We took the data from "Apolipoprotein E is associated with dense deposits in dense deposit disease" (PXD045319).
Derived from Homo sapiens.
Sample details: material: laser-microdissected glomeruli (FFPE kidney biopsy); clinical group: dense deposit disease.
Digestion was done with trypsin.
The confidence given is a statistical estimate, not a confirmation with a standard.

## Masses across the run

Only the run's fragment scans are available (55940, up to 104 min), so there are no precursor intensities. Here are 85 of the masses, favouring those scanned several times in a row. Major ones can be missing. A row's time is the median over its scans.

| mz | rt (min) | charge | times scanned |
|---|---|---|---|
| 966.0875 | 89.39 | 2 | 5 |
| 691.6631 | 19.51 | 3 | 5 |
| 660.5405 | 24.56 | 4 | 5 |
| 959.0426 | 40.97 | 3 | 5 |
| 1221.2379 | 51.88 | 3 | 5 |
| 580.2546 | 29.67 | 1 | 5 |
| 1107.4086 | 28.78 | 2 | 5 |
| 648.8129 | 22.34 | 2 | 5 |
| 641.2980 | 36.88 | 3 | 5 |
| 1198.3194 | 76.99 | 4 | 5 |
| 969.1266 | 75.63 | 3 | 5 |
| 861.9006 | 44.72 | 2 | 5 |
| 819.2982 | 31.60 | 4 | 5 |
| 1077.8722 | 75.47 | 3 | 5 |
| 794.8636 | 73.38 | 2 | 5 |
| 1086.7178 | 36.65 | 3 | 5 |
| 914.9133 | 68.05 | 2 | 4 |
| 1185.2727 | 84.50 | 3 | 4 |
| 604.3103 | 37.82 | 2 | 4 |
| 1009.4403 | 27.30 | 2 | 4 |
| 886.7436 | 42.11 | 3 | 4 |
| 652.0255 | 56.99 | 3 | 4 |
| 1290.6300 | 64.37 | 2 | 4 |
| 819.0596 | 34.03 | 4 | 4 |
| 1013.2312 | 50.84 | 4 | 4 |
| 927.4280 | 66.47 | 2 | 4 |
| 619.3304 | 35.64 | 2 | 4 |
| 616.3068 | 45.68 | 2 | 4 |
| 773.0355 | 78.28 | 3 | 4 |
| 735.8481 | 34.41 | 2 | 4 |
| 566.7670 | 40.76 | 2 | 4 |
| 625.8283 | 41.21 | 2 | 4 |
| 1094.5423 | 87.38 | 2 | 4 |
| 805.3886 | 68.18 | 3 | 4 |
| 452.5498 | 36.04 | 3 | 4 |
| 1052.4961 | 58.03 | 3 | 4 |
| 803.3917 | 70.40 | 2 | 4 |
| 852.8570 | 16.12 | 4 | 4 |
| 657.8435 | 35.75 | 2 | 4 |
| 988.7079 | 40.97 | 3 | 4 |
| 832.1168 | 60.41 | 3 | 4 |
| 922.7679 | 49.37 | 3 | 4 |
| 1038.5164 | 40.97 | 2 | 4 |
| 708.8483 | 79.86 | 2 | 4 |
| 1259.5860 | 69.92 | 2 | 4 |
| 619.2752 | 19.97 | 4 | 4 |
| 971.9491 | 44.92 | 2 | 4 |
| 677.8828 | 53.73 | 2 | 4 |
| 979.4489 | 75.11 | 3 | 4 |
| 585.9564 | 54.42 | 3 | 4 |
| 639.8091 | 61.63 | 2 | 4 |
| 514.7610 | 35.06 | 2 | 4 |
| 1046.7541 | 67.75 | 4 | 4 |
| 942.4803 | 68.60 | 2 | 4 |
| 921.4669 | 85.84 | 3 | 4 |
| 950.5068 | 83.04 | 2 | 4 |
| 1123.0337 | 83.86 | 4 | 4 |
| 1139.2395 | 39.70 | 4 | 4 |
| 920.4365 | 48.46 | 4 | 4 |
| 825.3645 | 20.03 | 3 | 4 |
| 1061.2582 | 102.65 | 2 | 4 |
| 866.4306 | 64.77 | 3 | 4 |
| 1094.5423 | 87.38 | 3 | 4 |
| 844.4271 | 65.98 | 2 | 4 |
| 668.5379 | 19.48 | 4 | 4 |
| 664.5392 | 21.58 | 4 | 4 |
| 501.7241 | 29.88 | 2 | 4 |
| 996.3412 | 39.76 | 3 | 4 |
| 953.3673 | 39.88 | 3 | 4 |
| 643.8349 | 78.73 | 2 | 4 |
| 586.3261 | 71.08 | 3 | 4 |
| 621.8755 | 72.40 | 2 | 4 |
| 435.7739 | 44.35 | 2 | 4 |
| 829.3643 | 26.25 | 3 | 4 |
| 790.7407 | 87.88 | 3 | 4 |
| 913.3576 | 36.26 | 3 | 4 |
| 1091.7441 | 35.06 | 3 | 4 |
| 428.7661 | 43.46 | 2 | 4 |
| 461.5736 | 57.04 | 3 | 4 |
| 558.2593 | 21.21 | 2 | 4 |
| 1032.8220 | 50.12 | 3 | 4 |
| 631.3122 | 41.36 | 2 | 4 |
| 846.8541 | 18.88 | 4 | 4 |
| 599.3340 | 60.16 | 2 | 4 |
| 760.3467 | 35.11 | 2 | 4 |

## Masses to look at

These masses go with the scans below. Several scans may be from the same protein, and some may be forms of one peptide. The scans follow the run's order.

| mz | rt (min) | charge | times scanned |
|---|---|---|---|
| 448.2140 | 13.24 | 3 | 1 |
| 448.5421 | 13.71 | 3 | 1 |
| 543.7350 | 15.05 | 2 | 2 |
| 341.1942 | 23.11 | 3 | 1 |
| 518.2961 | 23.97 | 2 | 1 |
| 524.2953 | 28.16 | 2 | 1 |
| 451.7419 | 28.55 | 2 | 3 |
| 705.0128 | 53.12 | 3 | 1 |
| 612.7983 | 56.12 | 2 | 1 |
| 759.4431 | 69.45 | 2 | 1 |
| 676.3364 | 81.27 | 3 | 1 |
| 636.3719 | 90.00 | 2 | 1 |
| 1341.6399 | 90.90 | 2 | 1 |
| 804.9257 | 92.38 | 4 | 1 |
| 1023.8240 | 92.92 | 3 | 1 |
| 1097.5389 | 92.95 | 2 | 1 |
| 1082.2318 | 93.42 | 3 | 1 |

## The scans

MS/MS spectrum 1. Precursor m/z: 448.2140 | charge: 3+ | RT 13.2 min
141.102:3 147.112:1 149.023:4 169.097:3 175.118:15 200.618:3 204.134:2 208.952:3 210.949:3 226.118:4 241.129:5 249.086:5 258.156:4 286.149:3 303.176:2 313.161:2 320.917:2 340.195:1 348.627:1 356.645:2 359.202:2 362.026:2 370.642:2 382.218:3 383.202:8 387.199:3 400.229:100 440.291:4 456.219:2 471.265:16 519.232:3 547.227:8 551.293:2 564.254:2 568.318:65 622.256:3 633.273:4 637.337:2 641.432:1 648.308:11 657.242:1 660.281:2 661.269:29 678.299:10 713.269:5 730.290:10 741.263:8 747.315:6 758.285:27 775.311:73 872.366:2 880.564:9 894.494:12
Peptide candidates: {"TREC[Carbamidomethyl]NNPAPQR": "high"}
Source protein: Complement component C6 (C6, P13671)
Peak labels: 400.23 -> y3 | 775.31 -> b6 | 568.32 -> y5 | 661.27 -> b5 | 758.29 -> b6-NH3 | 471.27 -> y4 | 175.12 -> y1 | 547.23 -> b4 | 383.20 -> y3-NH3 | 747.32 -> a6 | 241.13 -> b2-NH3 | 226.12 -> int(PQ) | 633.27 -> a5 | 258.16 -> b2 | 141.10 -> int(PA-CO) | 169.10 -> int(PA) | 387.20 -> b3 | 200.62 -> y3++ | 382.22 -> y3-H2O | 286.15 -> y2-NH3 | 519.23 -> a4 | 872.37 -> b7 | 303.18 -> y2 | 551.29 -> y5-NH3 | 359.20 -> a3

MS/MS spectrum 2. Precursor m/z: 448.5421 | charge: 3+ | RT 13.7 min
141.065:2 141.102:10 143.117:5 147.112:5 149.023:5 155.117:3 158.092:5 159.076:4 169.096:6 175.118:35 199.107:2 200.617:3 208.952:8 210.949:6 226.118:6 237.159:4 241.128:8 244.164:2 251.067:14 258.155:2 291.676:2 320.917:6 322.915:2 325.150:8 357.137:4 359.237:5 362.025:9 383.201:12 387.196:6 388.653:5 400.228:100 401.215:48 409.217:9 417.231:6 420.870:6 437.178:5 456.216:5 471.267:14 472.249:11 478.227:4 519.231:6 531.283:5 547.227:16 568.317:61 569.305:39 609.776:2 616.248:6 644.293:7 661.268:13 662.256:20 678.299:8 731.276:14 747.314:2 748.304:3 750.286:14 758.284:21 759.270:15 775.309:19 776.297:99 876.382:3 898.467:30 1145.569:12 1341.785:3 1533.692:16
Compared with scan 1, the neutral mass is about 0.98 Da heavier. Shared peaks include scan 1's b2, b3, b4, y1, y3, y3++, y4 and y5. Shifted by that mass: that scan's b5 to 662.26, b6 to 776.30.
Peptide candidates: {"TREC[Carbamidomethyl]N[Deamidated]NPAPQR": "low", "TREC[Carbamidomethyl]NN[Deamidated]PAPQR": "very low"}
The site of the modification is ambiguous.
Source protein: Complement component C6 (C6, P13671)
Peak labels (first sequence): 400.23 -> y3 | 776.30 -> b6 | 568.32 -> y5 | 175.12 -> y1 | 758.28 -> b6-H2O | 662.26 -> b5 | 547.23 -> b4 | 759.27 -> b6-NH3 | 471.27 -> y4 | 383.20 -> y3-NH3 | 141.10 -> int(PA-CO) | 241.13 -> b2-NH3 | 169.10 -> int(PA) | 519.23 -> a4 | 387.20 -> b3 | 226.12 -> int(PQ) | 437.18 -> b7++ | 158.09 -> y1-NH3 | 388.65 -> b6++ | 748.30 -> a6 | 200.62 -> y3++ | 258.16 -> b2

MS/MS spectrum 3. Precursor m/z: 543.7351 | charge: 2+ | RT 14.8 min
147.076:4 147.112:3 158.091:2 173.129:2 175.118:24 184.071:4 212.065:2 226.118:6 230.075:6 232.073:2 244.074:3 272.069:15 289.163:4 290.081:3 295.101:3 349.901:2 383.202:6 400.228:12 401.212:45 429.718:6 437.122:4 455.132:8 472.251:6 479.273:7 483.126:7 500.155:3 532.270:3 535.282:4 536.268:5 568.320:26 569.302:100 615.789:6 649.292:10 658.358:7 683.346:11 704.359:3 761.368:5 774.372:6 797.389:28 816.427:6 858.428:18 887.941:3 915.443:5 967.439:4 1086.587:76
Peptide candidates: {"EC[Carbamidomethyl]NNPAPQ[Deamidated]R": "high"}
Source protein: Complement component C6 (C6, P13671)
Peak labels: 569.30 -> y5 | 401.21 -> y3 | 797.39 -> y7 | 175.12 -> y1 | 272.07 -> b2-H2O | 683.35 -> y6 | 383.20 -> y3-H2O | 472.25 -> y4 | 500.16 -> b4-H2O | 290.08 -> b2 | 158.09 -> y1-NH3

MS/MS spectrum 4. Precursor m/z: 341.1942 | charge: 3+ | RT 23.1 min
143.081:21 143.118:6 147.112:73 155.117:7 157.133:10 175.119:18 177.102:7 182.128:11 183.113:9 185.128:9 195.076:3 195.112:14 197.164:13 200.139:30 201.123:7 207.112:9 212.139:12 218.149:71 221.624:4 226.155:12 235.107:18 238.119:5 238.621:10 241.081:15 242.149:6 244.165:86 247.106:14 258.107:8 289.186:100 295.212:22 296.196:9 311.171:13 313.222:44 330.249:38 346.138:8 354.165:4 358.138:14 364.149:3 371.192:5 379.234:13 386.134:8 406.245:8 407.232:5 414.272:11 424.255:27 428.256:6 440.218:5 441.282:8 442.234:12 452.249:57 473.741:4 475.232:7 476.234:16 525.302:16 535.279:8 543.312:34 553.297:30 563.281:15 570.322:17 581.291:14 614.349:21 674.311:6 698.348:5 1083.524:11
Peptide candidates: {"KALQEYAAK": "high"}
Source protein: Complement component C6 (C6, P13671)
Peak labels: 289.19 -> y3 | 147.11 -> y1 | 218.15 -> y2 | 452.25 -> y4 | 313.22 -> b3 | 553.30 -> b5-NH3 | 200.14 -> b2 | 424.26 -> b4-NH3 | 295.21 -> b3-H2O | 143.08 -> int(AA) | 235.11 -> int(YA) | 570.32 -> b5 | 563.28 -> y5-H2O | 581.29 -> y5 | 212.14 -> b4-H2O++ | 182.13 -> b2-H2O | 157.13 -> int(AL-CO) | 183.11 -> b2-NH3 | 185.13 -> int(AL) | 296.20 -> b3-NH3 | 207.11 -> int(YA-CO) | 346.14 -> int(EYA-H2O) | 258.11 -> int(QE) | 441.28 -> b4 | 201.12 -> y2-NH3 | 242.15 -> int(LQ) | 371.19 -> int(LQE) | 364.15 -> int(EYA)

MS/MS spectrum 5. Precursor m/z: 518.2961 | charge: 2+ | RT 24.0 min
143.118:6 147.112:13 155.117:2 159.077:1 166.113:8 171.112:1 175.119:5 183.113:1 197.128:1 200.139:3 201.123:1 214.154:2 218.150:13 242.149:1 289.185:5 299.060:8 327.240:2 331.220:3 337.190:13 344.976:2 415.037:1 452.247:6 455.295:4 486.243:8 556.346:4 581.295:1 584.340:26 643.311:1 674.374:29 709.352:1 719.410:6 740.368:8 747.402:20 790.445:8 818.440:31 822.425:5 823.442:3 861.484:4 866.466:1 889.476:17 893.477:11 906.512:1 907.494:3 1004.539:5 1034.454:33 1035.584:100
Relative to scan 4, this peptide measures about 14.02 Da heavier. Shared peaks include scan 4's y1, y2, y3, y4 and y5. Shifted by that mass: scan 4's b2 to 214.15, b3 to 327.24, b4 to 455.30, b5 to 584.34.
Peptide candidates: {"K[Methyl]ALQEYAAK": "fairly high"}
Source protein: Complement component C6 (C6, P13671)
Peak labels: 1035.58 -> p | 818.44 -> b7 | 584.34 -> b5 | 747.40 -> b6 | 889.48 -> b8 | 147.11 -> y1 | 218.15 -> y2 | 893.48 -> y8 | 790.45 -> a7 | 719.41 -> a6 | 452.25 -> y4 | 822.43 -> y7 | 289.19 -> y3 | 455.30 -> b4 | 861.48 -> a8 | 556.35 -> a5 | 200.14 -> y2-H2O | 327.24 -> b3 | 214.15 -> b2 | 581.30 -> y5 | 201.12 -> y2-NH3 | 197.13 -> b2-NH3 | 709.35 -> y6

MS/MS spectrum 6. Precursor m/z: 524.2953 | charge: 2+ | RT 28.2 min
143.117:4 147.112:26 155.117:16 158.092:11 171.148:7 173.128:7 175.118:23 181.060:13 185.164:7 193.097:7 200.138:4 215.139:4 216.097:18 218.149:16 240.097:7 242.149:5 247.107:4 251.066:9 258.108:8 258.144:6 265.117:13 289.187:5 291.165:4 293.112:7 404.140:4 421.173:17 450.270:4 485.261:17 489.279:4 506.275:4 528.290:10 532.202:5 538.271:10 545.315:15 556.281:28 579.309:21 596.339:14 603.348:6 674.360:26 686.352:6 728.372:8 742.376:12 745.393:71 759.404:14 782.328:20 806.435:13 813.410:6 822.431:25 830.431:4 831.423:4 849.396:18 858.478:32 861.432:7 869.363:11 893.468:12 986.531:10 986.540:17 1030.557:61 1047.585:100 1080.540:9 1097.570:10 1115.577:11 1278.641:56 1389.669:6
Compared with scan 4, this peptide measures about 26.02 Da heavier. Recurring here: that scan's y1, y2 and y3. Moved by the same mass: scan 4's b5 to 596.34.
Peptide candidates: {"[Delta:H(2)C(2)]-KALQEYAAK": "fairly high"}
Source protein: Complement component C6 (C6, P13671)
Peak labels: 1047.59 -> p | 147.11 -> y1 | 822.43 -> y7 | 579.31 -> b5-NH3 | 218.15 -> y2 | 155.12 -> b1 | 596.34 -> b5 | 759.40 -> b6 | 742.38 -> b6-NH3 | 893.47 -> y8 | 813.41 -> b7-NH3 | 289.19 -> y3 | 830.43 -> b7 | 200.14 -> y2-H2O | 450.27 -> b4-NH3

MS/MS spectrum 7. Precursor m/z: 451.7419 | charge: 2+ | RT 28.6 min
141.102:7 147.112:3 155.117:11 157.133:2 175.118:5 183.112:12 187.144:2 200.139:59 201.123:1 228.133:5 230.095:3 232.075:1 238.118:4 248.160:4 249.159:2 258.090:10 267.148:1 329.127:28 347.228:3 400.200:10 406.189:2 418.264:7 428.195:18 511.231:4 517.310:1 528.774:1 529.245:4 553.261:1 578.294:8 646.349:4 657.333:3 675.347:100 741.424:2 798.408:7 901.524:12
Peptide candidates: {"NIPC[Carbamidomethyl]AVTK": "high"}
Source protein: Complement component C6 (C6, P13671)
Peak labels: 675.35 -> y6 | 200.14 -> a2 | 329.13 -> int(PC[Carbamidomethyl]A) | 428.20 -> int(PC[Carbamidomethyl]AV) | 258.09 -> int(PC[Carbamidomethyl]) | 578.29 -> y5 | 418.26 -> y4 | 228.13 -> b2 | 248.16 -> y2 | 529.25 -> int(PC[Carbamidomethyl]AVT) | 657.33 -> y6-H2O | 147.11 -> y1 | 230.10 -> int(PC[Carbamidomethyl]-CO) | 347.23 -> y3 | 201.12 -> y4-NH3++ | 232.08 -> int(C[Carbamidomethyl]A)

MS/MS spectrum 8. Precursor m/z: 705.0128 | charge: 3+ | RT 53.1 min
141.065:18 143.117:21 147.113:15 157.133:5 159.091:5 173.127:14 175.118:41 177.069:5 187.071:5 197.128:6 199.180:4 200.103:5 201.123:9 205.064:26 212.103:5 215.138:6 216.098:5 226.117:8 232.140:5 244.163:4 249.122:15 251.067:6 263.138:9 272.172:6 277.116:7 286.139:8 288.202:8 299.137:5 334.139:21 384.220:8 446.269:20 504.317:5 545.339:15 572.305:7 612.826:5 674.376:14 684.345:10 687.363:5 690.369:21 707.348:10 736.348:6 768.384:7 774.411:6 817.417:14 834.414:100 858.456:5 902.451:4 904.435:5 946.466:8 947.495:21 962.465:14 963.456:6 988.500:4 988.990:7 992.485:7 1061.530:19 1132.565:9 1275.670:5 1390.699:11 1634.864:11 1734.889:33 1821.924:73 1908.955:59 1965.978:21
Peptide candidates: {"M[Oxidation]GSSTSEK[Methyl]TLNIC[Carbamidomethyl]EVGTIR": "medium", "M[Oxidation]GSSTSE[Methyl]KTLNIC[Carbamidomethyl]EVGTIR": "very low"}
The site of the modification is ambiguous.
Source protein: Complement component C6 (C6, P13671)
Peak labels (first sequence): 834.41 -> y7 | 1821.92 -> y16 | 1908.96 -> y17 | 175.12 -> y1 | 1734.89 -> y15 | 205.06 -> b2 | 947.50 -> y8 | 1965.98 -> y18 | 446.27 -> y4 | 1061.53 -> y9 | 141.07 -> b2-CH4SO | 545.34 -> y5 | 817.42 -> y14++ | 674.38 -> y6 | 288.20 -> y2 | 946.47 -> y17-NH3++ | 286.14 -> int(EVG) | 197.13 -> int(TL-H2O) | 215.14 -> int(TL) | 177.07 -> a2 | 1275.67 -> y11 | 902.45 -> y16-H2O++ | 244.16 -> int(K[Methyl]T)

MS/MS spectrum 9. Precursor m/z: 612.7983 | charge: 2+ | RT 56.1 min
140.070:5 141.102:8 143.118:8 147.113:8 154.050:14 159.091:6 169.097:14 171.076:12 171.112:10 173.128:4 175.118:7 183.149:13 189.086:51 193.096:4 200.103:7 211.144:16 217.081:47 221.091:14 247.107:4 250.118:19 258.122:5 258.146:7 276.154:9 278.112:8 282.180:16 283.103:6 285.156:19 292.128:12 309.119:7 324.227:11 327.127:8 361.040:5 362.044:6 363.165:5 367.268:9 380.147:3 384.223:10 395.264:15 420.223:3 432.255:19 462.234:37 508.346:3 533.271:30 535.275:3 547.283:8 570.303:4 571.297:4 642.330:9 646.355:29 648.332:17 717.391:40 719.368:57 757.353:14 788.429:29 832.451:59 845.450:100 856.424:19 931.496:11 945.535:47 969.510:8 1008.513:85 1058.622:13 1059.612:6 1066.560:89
Peptide candidates: {"SEYGAALAWEK": "high"}
Source protein: Complement component C6 (C6, P13671)
Peak labels: 845.45 -> y8 | 1008.51 -> y9 | 189.09 -> a2 | 217.08 -> b2 | 717.39 -> y6 | 462.23 -> y3 | 533.27 -> y4 | 788.43 -> y7 | 646.36 -> y5 | 221.09 -> int(YG) | 292.13 -> int(YGA) | 276.15 -> y2 | 147.11 -> y1 | 200.10 -> int(GAA) | 258.15 -> y2-H2O | 159.09 -> immonium W | 258.12 -> int(AW) | 363.17 -> int(YGAA) | 193.10 -> int(YG-CO) | 380.15 -> b3

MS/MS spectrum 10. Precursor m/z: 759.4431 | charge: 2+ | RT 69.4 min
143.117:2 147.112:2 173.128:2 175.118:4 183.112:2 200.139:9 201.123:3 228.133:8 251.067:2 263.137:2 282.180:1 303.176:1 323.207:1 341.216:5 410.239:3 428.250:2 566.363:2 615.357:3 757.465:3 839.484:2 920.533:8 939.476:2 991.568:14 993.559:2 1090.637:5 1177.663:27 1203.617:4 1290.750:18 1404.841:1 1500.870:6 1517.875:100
Peptide candidates: {"NLLSVAYKNVIGAR": "high"}
Source protein: 14-3-3 protein epsilon (YWHAE, P62258)
Peak labels: 1517.88 -> p | 1177.66 -> y11 | 1290.75 -> y12 | 991.57 -> y9 | 200.14 -> a2 | 920.53 -> y8 | 228.13 -> b2 | 1090.64 -> y10 | 341.22 -> b3 | 175.12 -> y1 | 757.47 -> y7 | 410.24 -> b4-H2O | 201.12 -> int(LS) | 428.25 -> b4 | 183.11 -> int(LS-H2O) | 173.13 -> int(LS-CO) | 303.18 -> y3 | 323.21 -> b3-H2O

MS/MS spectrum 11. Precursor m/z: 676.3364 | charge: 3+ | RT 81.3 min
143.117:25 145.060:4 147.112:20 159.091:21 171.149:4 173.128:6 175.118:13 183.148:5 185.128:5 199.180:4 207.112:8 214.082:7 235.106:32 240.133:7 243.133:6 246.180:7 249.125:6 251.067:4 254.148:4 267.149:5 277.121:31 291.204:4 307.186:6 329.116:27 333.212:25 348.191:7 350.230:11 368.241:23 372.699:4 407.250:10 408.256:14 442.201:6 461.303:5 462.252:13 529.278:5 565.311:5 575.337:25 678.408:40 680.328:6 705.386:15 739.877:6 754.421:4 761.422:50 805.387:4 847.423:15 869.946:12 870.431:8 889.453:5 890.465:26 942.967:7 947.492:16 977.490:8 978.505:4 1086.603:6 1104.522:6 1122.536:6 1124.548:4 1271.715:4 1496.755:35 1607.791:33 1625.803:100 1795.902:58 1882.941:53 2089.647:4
Peptide candidates: {"GSSGLEEK[Methyl]TFSEWLESVK": "medium", "GSSGLEE[Methyl]KTFSEWLESVK": "very low", "GSSGLE[Methyl]EKTFSEWLESVK": "very low"}
The site of the modification is ambiguous.
Source protein: Complement component C6 (C6, P13671)
Peak labels (first sequence): 1625.80 -> y13 | 1795.90 -> y15 | 1882.94 -> y16 | 761.42 -> y6 | 1496.76 -> y12 | 1607.79 -> y13-H2O | 235.11 -> int(FS) | 890.47 -> y7 | 333.21 -> y3 | 575.34 -> y5 | 159.09 -> immonium W | 147.11 -> y1 | 462.25 -> y4 | 869.95 -> y14++ | 207.11 -> int(FS-CO) | 977.49 -> y8 | 214.08 -> b3-H2O | 246.18 -> y2 | 243.13 -> int(LE) | 249.13 -> int(TF) | 739.88 -> y12-H2O++ | 889.45 -> y15-H2O++ | 372.70 -> y6-NH3++ | 1124.55 -> y9 | 145.06 -> b2

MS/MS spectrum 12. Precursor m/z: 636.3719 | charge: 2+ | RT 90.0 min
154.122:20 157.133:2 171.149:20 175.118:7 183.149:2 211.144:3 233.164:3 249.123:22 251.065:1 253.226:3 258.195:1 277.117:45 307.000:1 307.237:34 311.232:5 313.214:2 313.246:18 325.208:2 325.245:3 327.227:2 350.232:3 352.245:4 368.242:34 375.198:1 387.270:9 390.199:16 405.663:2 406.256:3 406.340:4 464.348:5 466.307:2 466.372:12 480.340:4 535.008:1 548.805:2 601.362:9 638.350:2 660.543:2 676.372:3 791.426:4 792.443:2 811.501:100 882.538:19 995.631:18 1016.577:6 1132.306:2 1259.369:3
Peptide candidates: {"FELAPIVDLVR": "high"}
Source protein: Complement component C6 (C6, P13671)
Peak labels: 811.50 -> y7 | 277.12 -> b2 | 249.12 -> a2 | 882.54 -> y8 | 995.63 -> y9 | 390.20 -> b3 | 387.27 -> y3 | 601.36 -> y5 | 175.12 -> y1 | 211.14 -> int(PI) | 406.26 -> y7++ | 183.15 -> int(PI-CO)

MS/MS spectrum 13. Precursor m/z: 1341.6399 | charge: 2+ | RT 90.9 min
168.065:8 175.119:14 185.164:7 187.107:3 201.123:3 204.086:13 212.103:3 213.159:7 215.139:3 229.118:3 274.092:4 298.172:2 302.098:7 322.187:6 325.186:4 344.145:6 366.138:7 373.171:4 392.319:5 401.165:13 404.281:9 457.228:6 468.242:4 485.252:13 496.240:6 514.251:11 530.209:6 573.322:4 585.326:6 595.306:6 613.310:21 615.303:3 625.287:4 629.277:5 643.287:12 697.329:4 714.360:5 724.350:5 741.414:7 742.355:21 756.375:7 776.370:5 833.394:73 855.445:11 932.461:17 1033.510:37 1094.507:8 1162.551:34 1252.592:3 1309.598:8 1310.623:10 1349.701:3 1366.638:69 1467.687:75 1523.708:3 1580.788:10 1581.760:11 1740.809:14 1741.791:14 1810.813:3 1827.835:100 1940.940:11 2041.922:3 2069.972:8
Peptide candidates: {"LVGEDVEISC[Carbamidomethyl]LTGFETVGYQYFR": "high"}
Source protein: Complement component C6 (C6, P13671)
Peak labels: 1827.84 -> y15 | 1467.69 -> y12 | 833.39 -> y6 | 1366.64 -> y11 | 1033.51 -> y8 | 1162.55 -> y9 | 742.36 -> b7 | 932.46 -> y7 | 1740.81 -> y14 | 175.12 -> y1 | 401.17 -> int(VGED) | 485.25 -> y3 | 514.25 -> b5 | 855.45 -> b8 | 2069.97 -> b19 | 213.16 -> b2 | 302.10 -> int(GED) | 185.16 -> a2 | 595.31 -> b6-H2O | 457.23 -> int(DVEI) | 496.24 -> b5-H2O | 322.19 -> y2 | 344.15 -> int(EDV) | 776.37 -> y5 | 724.35 -> b7-H2O | 229.12 -> int(VE) | 201.12 -> int(IS) | 215.14 -> int(LT) | 1810.81 -> y15-NH3

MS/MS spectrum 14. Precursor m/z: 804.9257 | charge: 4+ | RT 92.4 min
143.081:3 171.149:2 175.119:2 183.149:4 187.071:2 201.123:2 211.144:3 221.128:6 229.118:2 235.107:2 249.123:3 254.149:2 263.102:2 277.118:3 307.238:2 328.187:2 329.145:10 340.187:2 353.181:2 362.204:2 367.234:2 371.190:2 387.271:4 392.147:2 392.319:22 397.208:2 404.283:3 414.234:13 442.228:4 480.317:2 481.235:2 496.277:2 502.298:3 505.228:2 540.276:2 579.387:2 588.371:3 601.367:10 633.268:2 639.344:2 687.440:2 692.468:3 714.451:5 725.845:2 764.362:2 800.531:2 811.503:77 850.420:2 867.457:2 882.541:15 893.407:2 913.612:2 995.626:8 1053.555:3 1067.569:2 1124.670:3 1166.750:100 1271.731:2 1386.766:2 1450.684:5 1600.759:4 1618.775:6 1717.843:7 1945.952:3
Relative to scan 12, this peptide measures about 1944.94 Da heavier. Recurring here: that scan's y1, y3, y5, y7, y8 and y9.
Peptide candidates: {"TFSEWLESVKENPAVIDFELAPIVDLVR": "high"}
Source protein: Complement component C6 (C6, P13671)
Peak labels: 811.50 -> y7 | 882.54 -> y8 | 601.37 -> y5 | 995.63 -> y9 | 1717.84 -> b15 | 1618.78 -> b14 | 221.13 -> a2 | 1450.68 -> b12 | 714.45 -> y6 | 387.27 -> y3 | 183.15 -> int(PI-CO) | 1600.76 -> b14-H2O | 211.14 -> int(PI) | 1124.67 -> y10 | 502.30 -> y4 | 1945.95 -> b17 | 249.12 -> b2 | 277.12 -> int(FE) | 850.42 -> b15-H2O++ | 764.36 -> b6 | 893.41 -> b7 | 496.28 -> int(PAVID) | 175.12 -> y1 | 1386.77 -> y12 | 392.15 -> int(DFE) | 229.12 -> int(ID) | 263.10 -> int(DF) | 201.12 -> int(ID-CO) | 725.85 -> b12++ | 505.23 -> int(IDFE) | 235.11 -> int(FS) | 1271.73 -> y11 | 328.19 -> int(VID) | 633.27 -> b5-H2O

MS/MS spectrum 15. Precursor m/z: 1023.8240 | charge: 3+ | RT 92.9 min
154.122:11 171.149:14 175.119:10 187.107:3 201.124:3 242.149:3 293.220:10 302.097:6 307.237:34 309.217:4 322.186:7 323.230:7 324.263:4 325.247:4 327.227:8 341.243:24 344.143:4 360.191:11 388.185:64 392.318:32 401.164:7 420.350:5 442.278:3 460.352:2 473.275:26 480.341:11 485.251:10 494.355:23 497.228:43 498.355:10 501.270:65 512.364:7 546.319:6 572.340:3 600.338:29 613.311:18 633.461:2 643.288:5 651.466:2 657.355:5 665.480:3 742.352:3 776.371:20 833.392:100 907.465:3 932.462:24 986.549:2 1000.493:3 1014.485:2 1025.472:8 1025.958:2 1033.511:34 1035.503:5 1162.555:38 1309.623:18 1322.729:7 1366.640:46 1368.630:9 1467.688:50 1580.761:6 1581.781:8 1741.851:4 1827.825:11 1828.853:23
Compared with scan 13, the neutral mass is about 387.18 Da heavier. Shared peaks include that scan's y5, y6, y7, y8, y9, y11, y12 and y15. Moved by the same mass: that scan's b2 to 600.34 (b5 here).
Peptide candidates: {"[Gln->pyro-Glu]-QLYLVGEDVEISC[Carbamidomethyl]LTGFETVGYQYFR": "high"}
Source protein: Complement component C6 (C6, P13671)
Peak labels: 833.39 -> y6 | 501.27 -> b4 | 388.19 -> b3 | 1467.69 -> y12 | 1366.64 -> y11 | 1162.56 -> y9 | 1033.51 -> y8 | 600.34 -> b5 | 473.28 -> a4 | 932.46 -> y7 | 776.37 -> y5 | 613.31 -> y4 | 1309.62 -> y10 | 1827.83 -> y15 | 360.19 -> a3 | 485.25 -> y3 | 175.12 -> y1 | 401.16 -> int(VGED) | 322.19 -> y2 | 302.10 -> int(GED) | 1580.76 -> y13 | 657.36 -> b6 | 344.14 -> int(EDV) | 572.34 -> a5 | 1000.49 -> b9 | 201.12 -> int(IS)

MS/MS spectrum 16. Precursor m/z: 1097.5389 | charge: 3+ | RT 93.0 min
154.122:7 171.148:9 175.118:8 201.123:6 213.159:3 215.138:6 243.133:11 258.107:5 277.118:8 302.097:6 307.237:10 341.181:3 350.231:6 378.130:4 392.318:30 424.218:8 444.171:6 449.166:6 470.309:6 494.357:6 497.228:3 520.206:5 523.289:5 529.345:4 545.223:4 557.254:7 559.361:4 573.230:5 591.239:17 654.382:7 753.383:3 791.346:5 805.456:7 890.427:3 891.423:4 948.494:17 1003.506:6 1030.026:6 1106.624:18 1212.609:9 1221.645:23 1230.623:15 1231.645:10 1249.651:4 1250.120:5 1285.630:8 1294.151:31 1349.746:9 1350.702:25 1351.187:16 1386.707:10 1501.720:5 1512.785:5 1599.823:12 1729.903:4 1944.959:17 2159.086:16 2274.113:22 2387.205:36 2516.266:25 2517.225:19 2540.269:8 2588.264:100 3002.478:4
Peptide candidates: {"AAFDDAIAELDTLSEESYKDSTLIM[Dioxidation]QLLR": "fairly high"}
Source protein: 14-3-3 protein epsilon (YWHAE, P62258)
Peak labels: 2387.21 -> y20 | 1294.15 -> y22++ | 1350.70 -> y23++ | 2516.27 -> y21 | 1221.65 -> y10 | 2274.11 -> y19 | 1106.62 -> y9 | 1944.96 -> y16 | 591.24 -> b6 | 2159.09 -> y18 | 1599.82 -> y13 | 243.13 -> int(EL) | 1349.75 -> y11 | 1285.63 -> y22-NH3++ | 175.12 -> y1 | 805.46 -> y6 | 215.14 -> int(TL) | 302.10 -> int(DDA) | 449.17 -> int(AFDD) | 201.12 -> int(LS) | 1512.79 -> y12 | 1250.12 -> y21-NH3++ | 573.23 -> b6-H2O | 520.21 -> b5 | 529.35 -> y4 | 378.13 -> int(FDD)

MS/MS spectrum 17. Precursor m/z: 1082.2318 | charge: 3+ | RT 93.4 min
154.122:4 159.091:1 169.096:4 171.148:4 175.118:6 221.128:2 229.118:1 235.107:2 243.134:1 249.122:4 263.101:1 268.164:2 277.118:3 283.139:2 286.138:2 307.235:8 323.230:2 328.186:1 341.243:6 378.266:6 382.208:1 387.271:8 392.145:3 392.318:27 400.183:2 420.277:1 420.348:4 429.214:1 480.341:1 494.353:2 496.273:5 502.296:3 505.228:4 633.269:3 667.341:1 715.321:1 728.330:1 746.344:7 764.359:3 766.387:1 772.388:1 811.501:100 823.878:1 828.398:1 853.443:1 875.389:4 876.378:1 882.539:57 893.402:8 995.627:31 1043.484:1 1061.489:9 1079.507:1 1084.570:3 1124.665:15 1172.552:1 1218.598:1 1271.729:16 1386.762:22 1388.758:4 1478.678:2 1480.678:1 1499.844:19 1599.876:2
Peptide candidates: not identified

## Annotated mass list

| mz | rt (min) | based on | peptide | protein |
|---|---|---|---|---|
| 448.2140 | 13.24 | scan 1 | TREC[Carbamidomethyl]NNPAPQR | C6 |
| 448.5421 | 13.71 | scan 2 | TREC[Carbamidomethyl]N[Deamidated]NPAPQR (site uncertain) | C6 |
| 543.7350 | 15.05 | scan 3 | EC[Carbamidomethyl]NNPAPQ[Deamidated]R | C6 |
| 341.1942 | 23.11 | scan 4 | KALQEYAAK | C6 |
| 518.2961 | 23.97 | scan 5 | K[Methyl]ALQEYAAK | C6 |
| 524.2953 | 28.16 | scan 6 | [Delta:H(2)C(2)]-KALQEYAAK | C6 |
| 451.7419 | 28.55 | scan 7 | NIPC[Carbamidomethyl]AVTK | C6 |
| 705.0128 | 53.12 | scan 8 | M[Oxidation]GSSTSEK[Methyl]TLNIC[Carbamidomethyl]EVGTIR (site uncertain) | C6 |
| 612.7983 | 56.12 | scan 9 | SEYGAALAWEK | C6 |
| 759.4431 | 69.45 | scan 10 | NLLSVAYKNVIGAR | YWHAE |
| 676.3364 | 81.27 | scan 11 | GSSGLEEK[Methyl]TFSEWLESVK (site uncertain) | C6 |
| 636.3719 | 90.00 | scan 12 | FELAPIVDLVR | C6 |
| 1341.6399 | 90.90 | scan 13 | LVGEDVEISC[Carbamidomethyl]LTGFETVGYQYFR | C6 |
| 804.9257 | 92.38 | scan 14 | TFSEWLESVKENPAVIDFELAPIVDLVR | C6 |
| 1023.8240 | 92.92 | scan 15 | [Gln->pyro-Glu]-QLYLVGEDVEISC[Carbamidomethyl]LTGFETVGYQYFR | C6 |
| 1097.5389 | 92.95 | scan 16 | AAFDDAIAELDTLSEESYKDSTLIM[Dioxidation]QLLR | YWHAE |
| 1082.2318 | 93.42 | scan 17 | unassigned | - |

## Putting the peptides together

- Scans 1, 2, 3, 4, 5, 6, 7, 8, 9, 11, 12, 13, 14 and 15: 11 peptides of Complement component C6 (C6, P13671). These scans cover residues 449-503, 509-517, 586-596, 660-685 and 900-918 of its 934 residues.
- Scans 10 and 16: 2 peptides of 14-3-3 protein epsilon (YWHAE, P62258). These scans cover residues 43-56 and 197-225 of its 255 residues.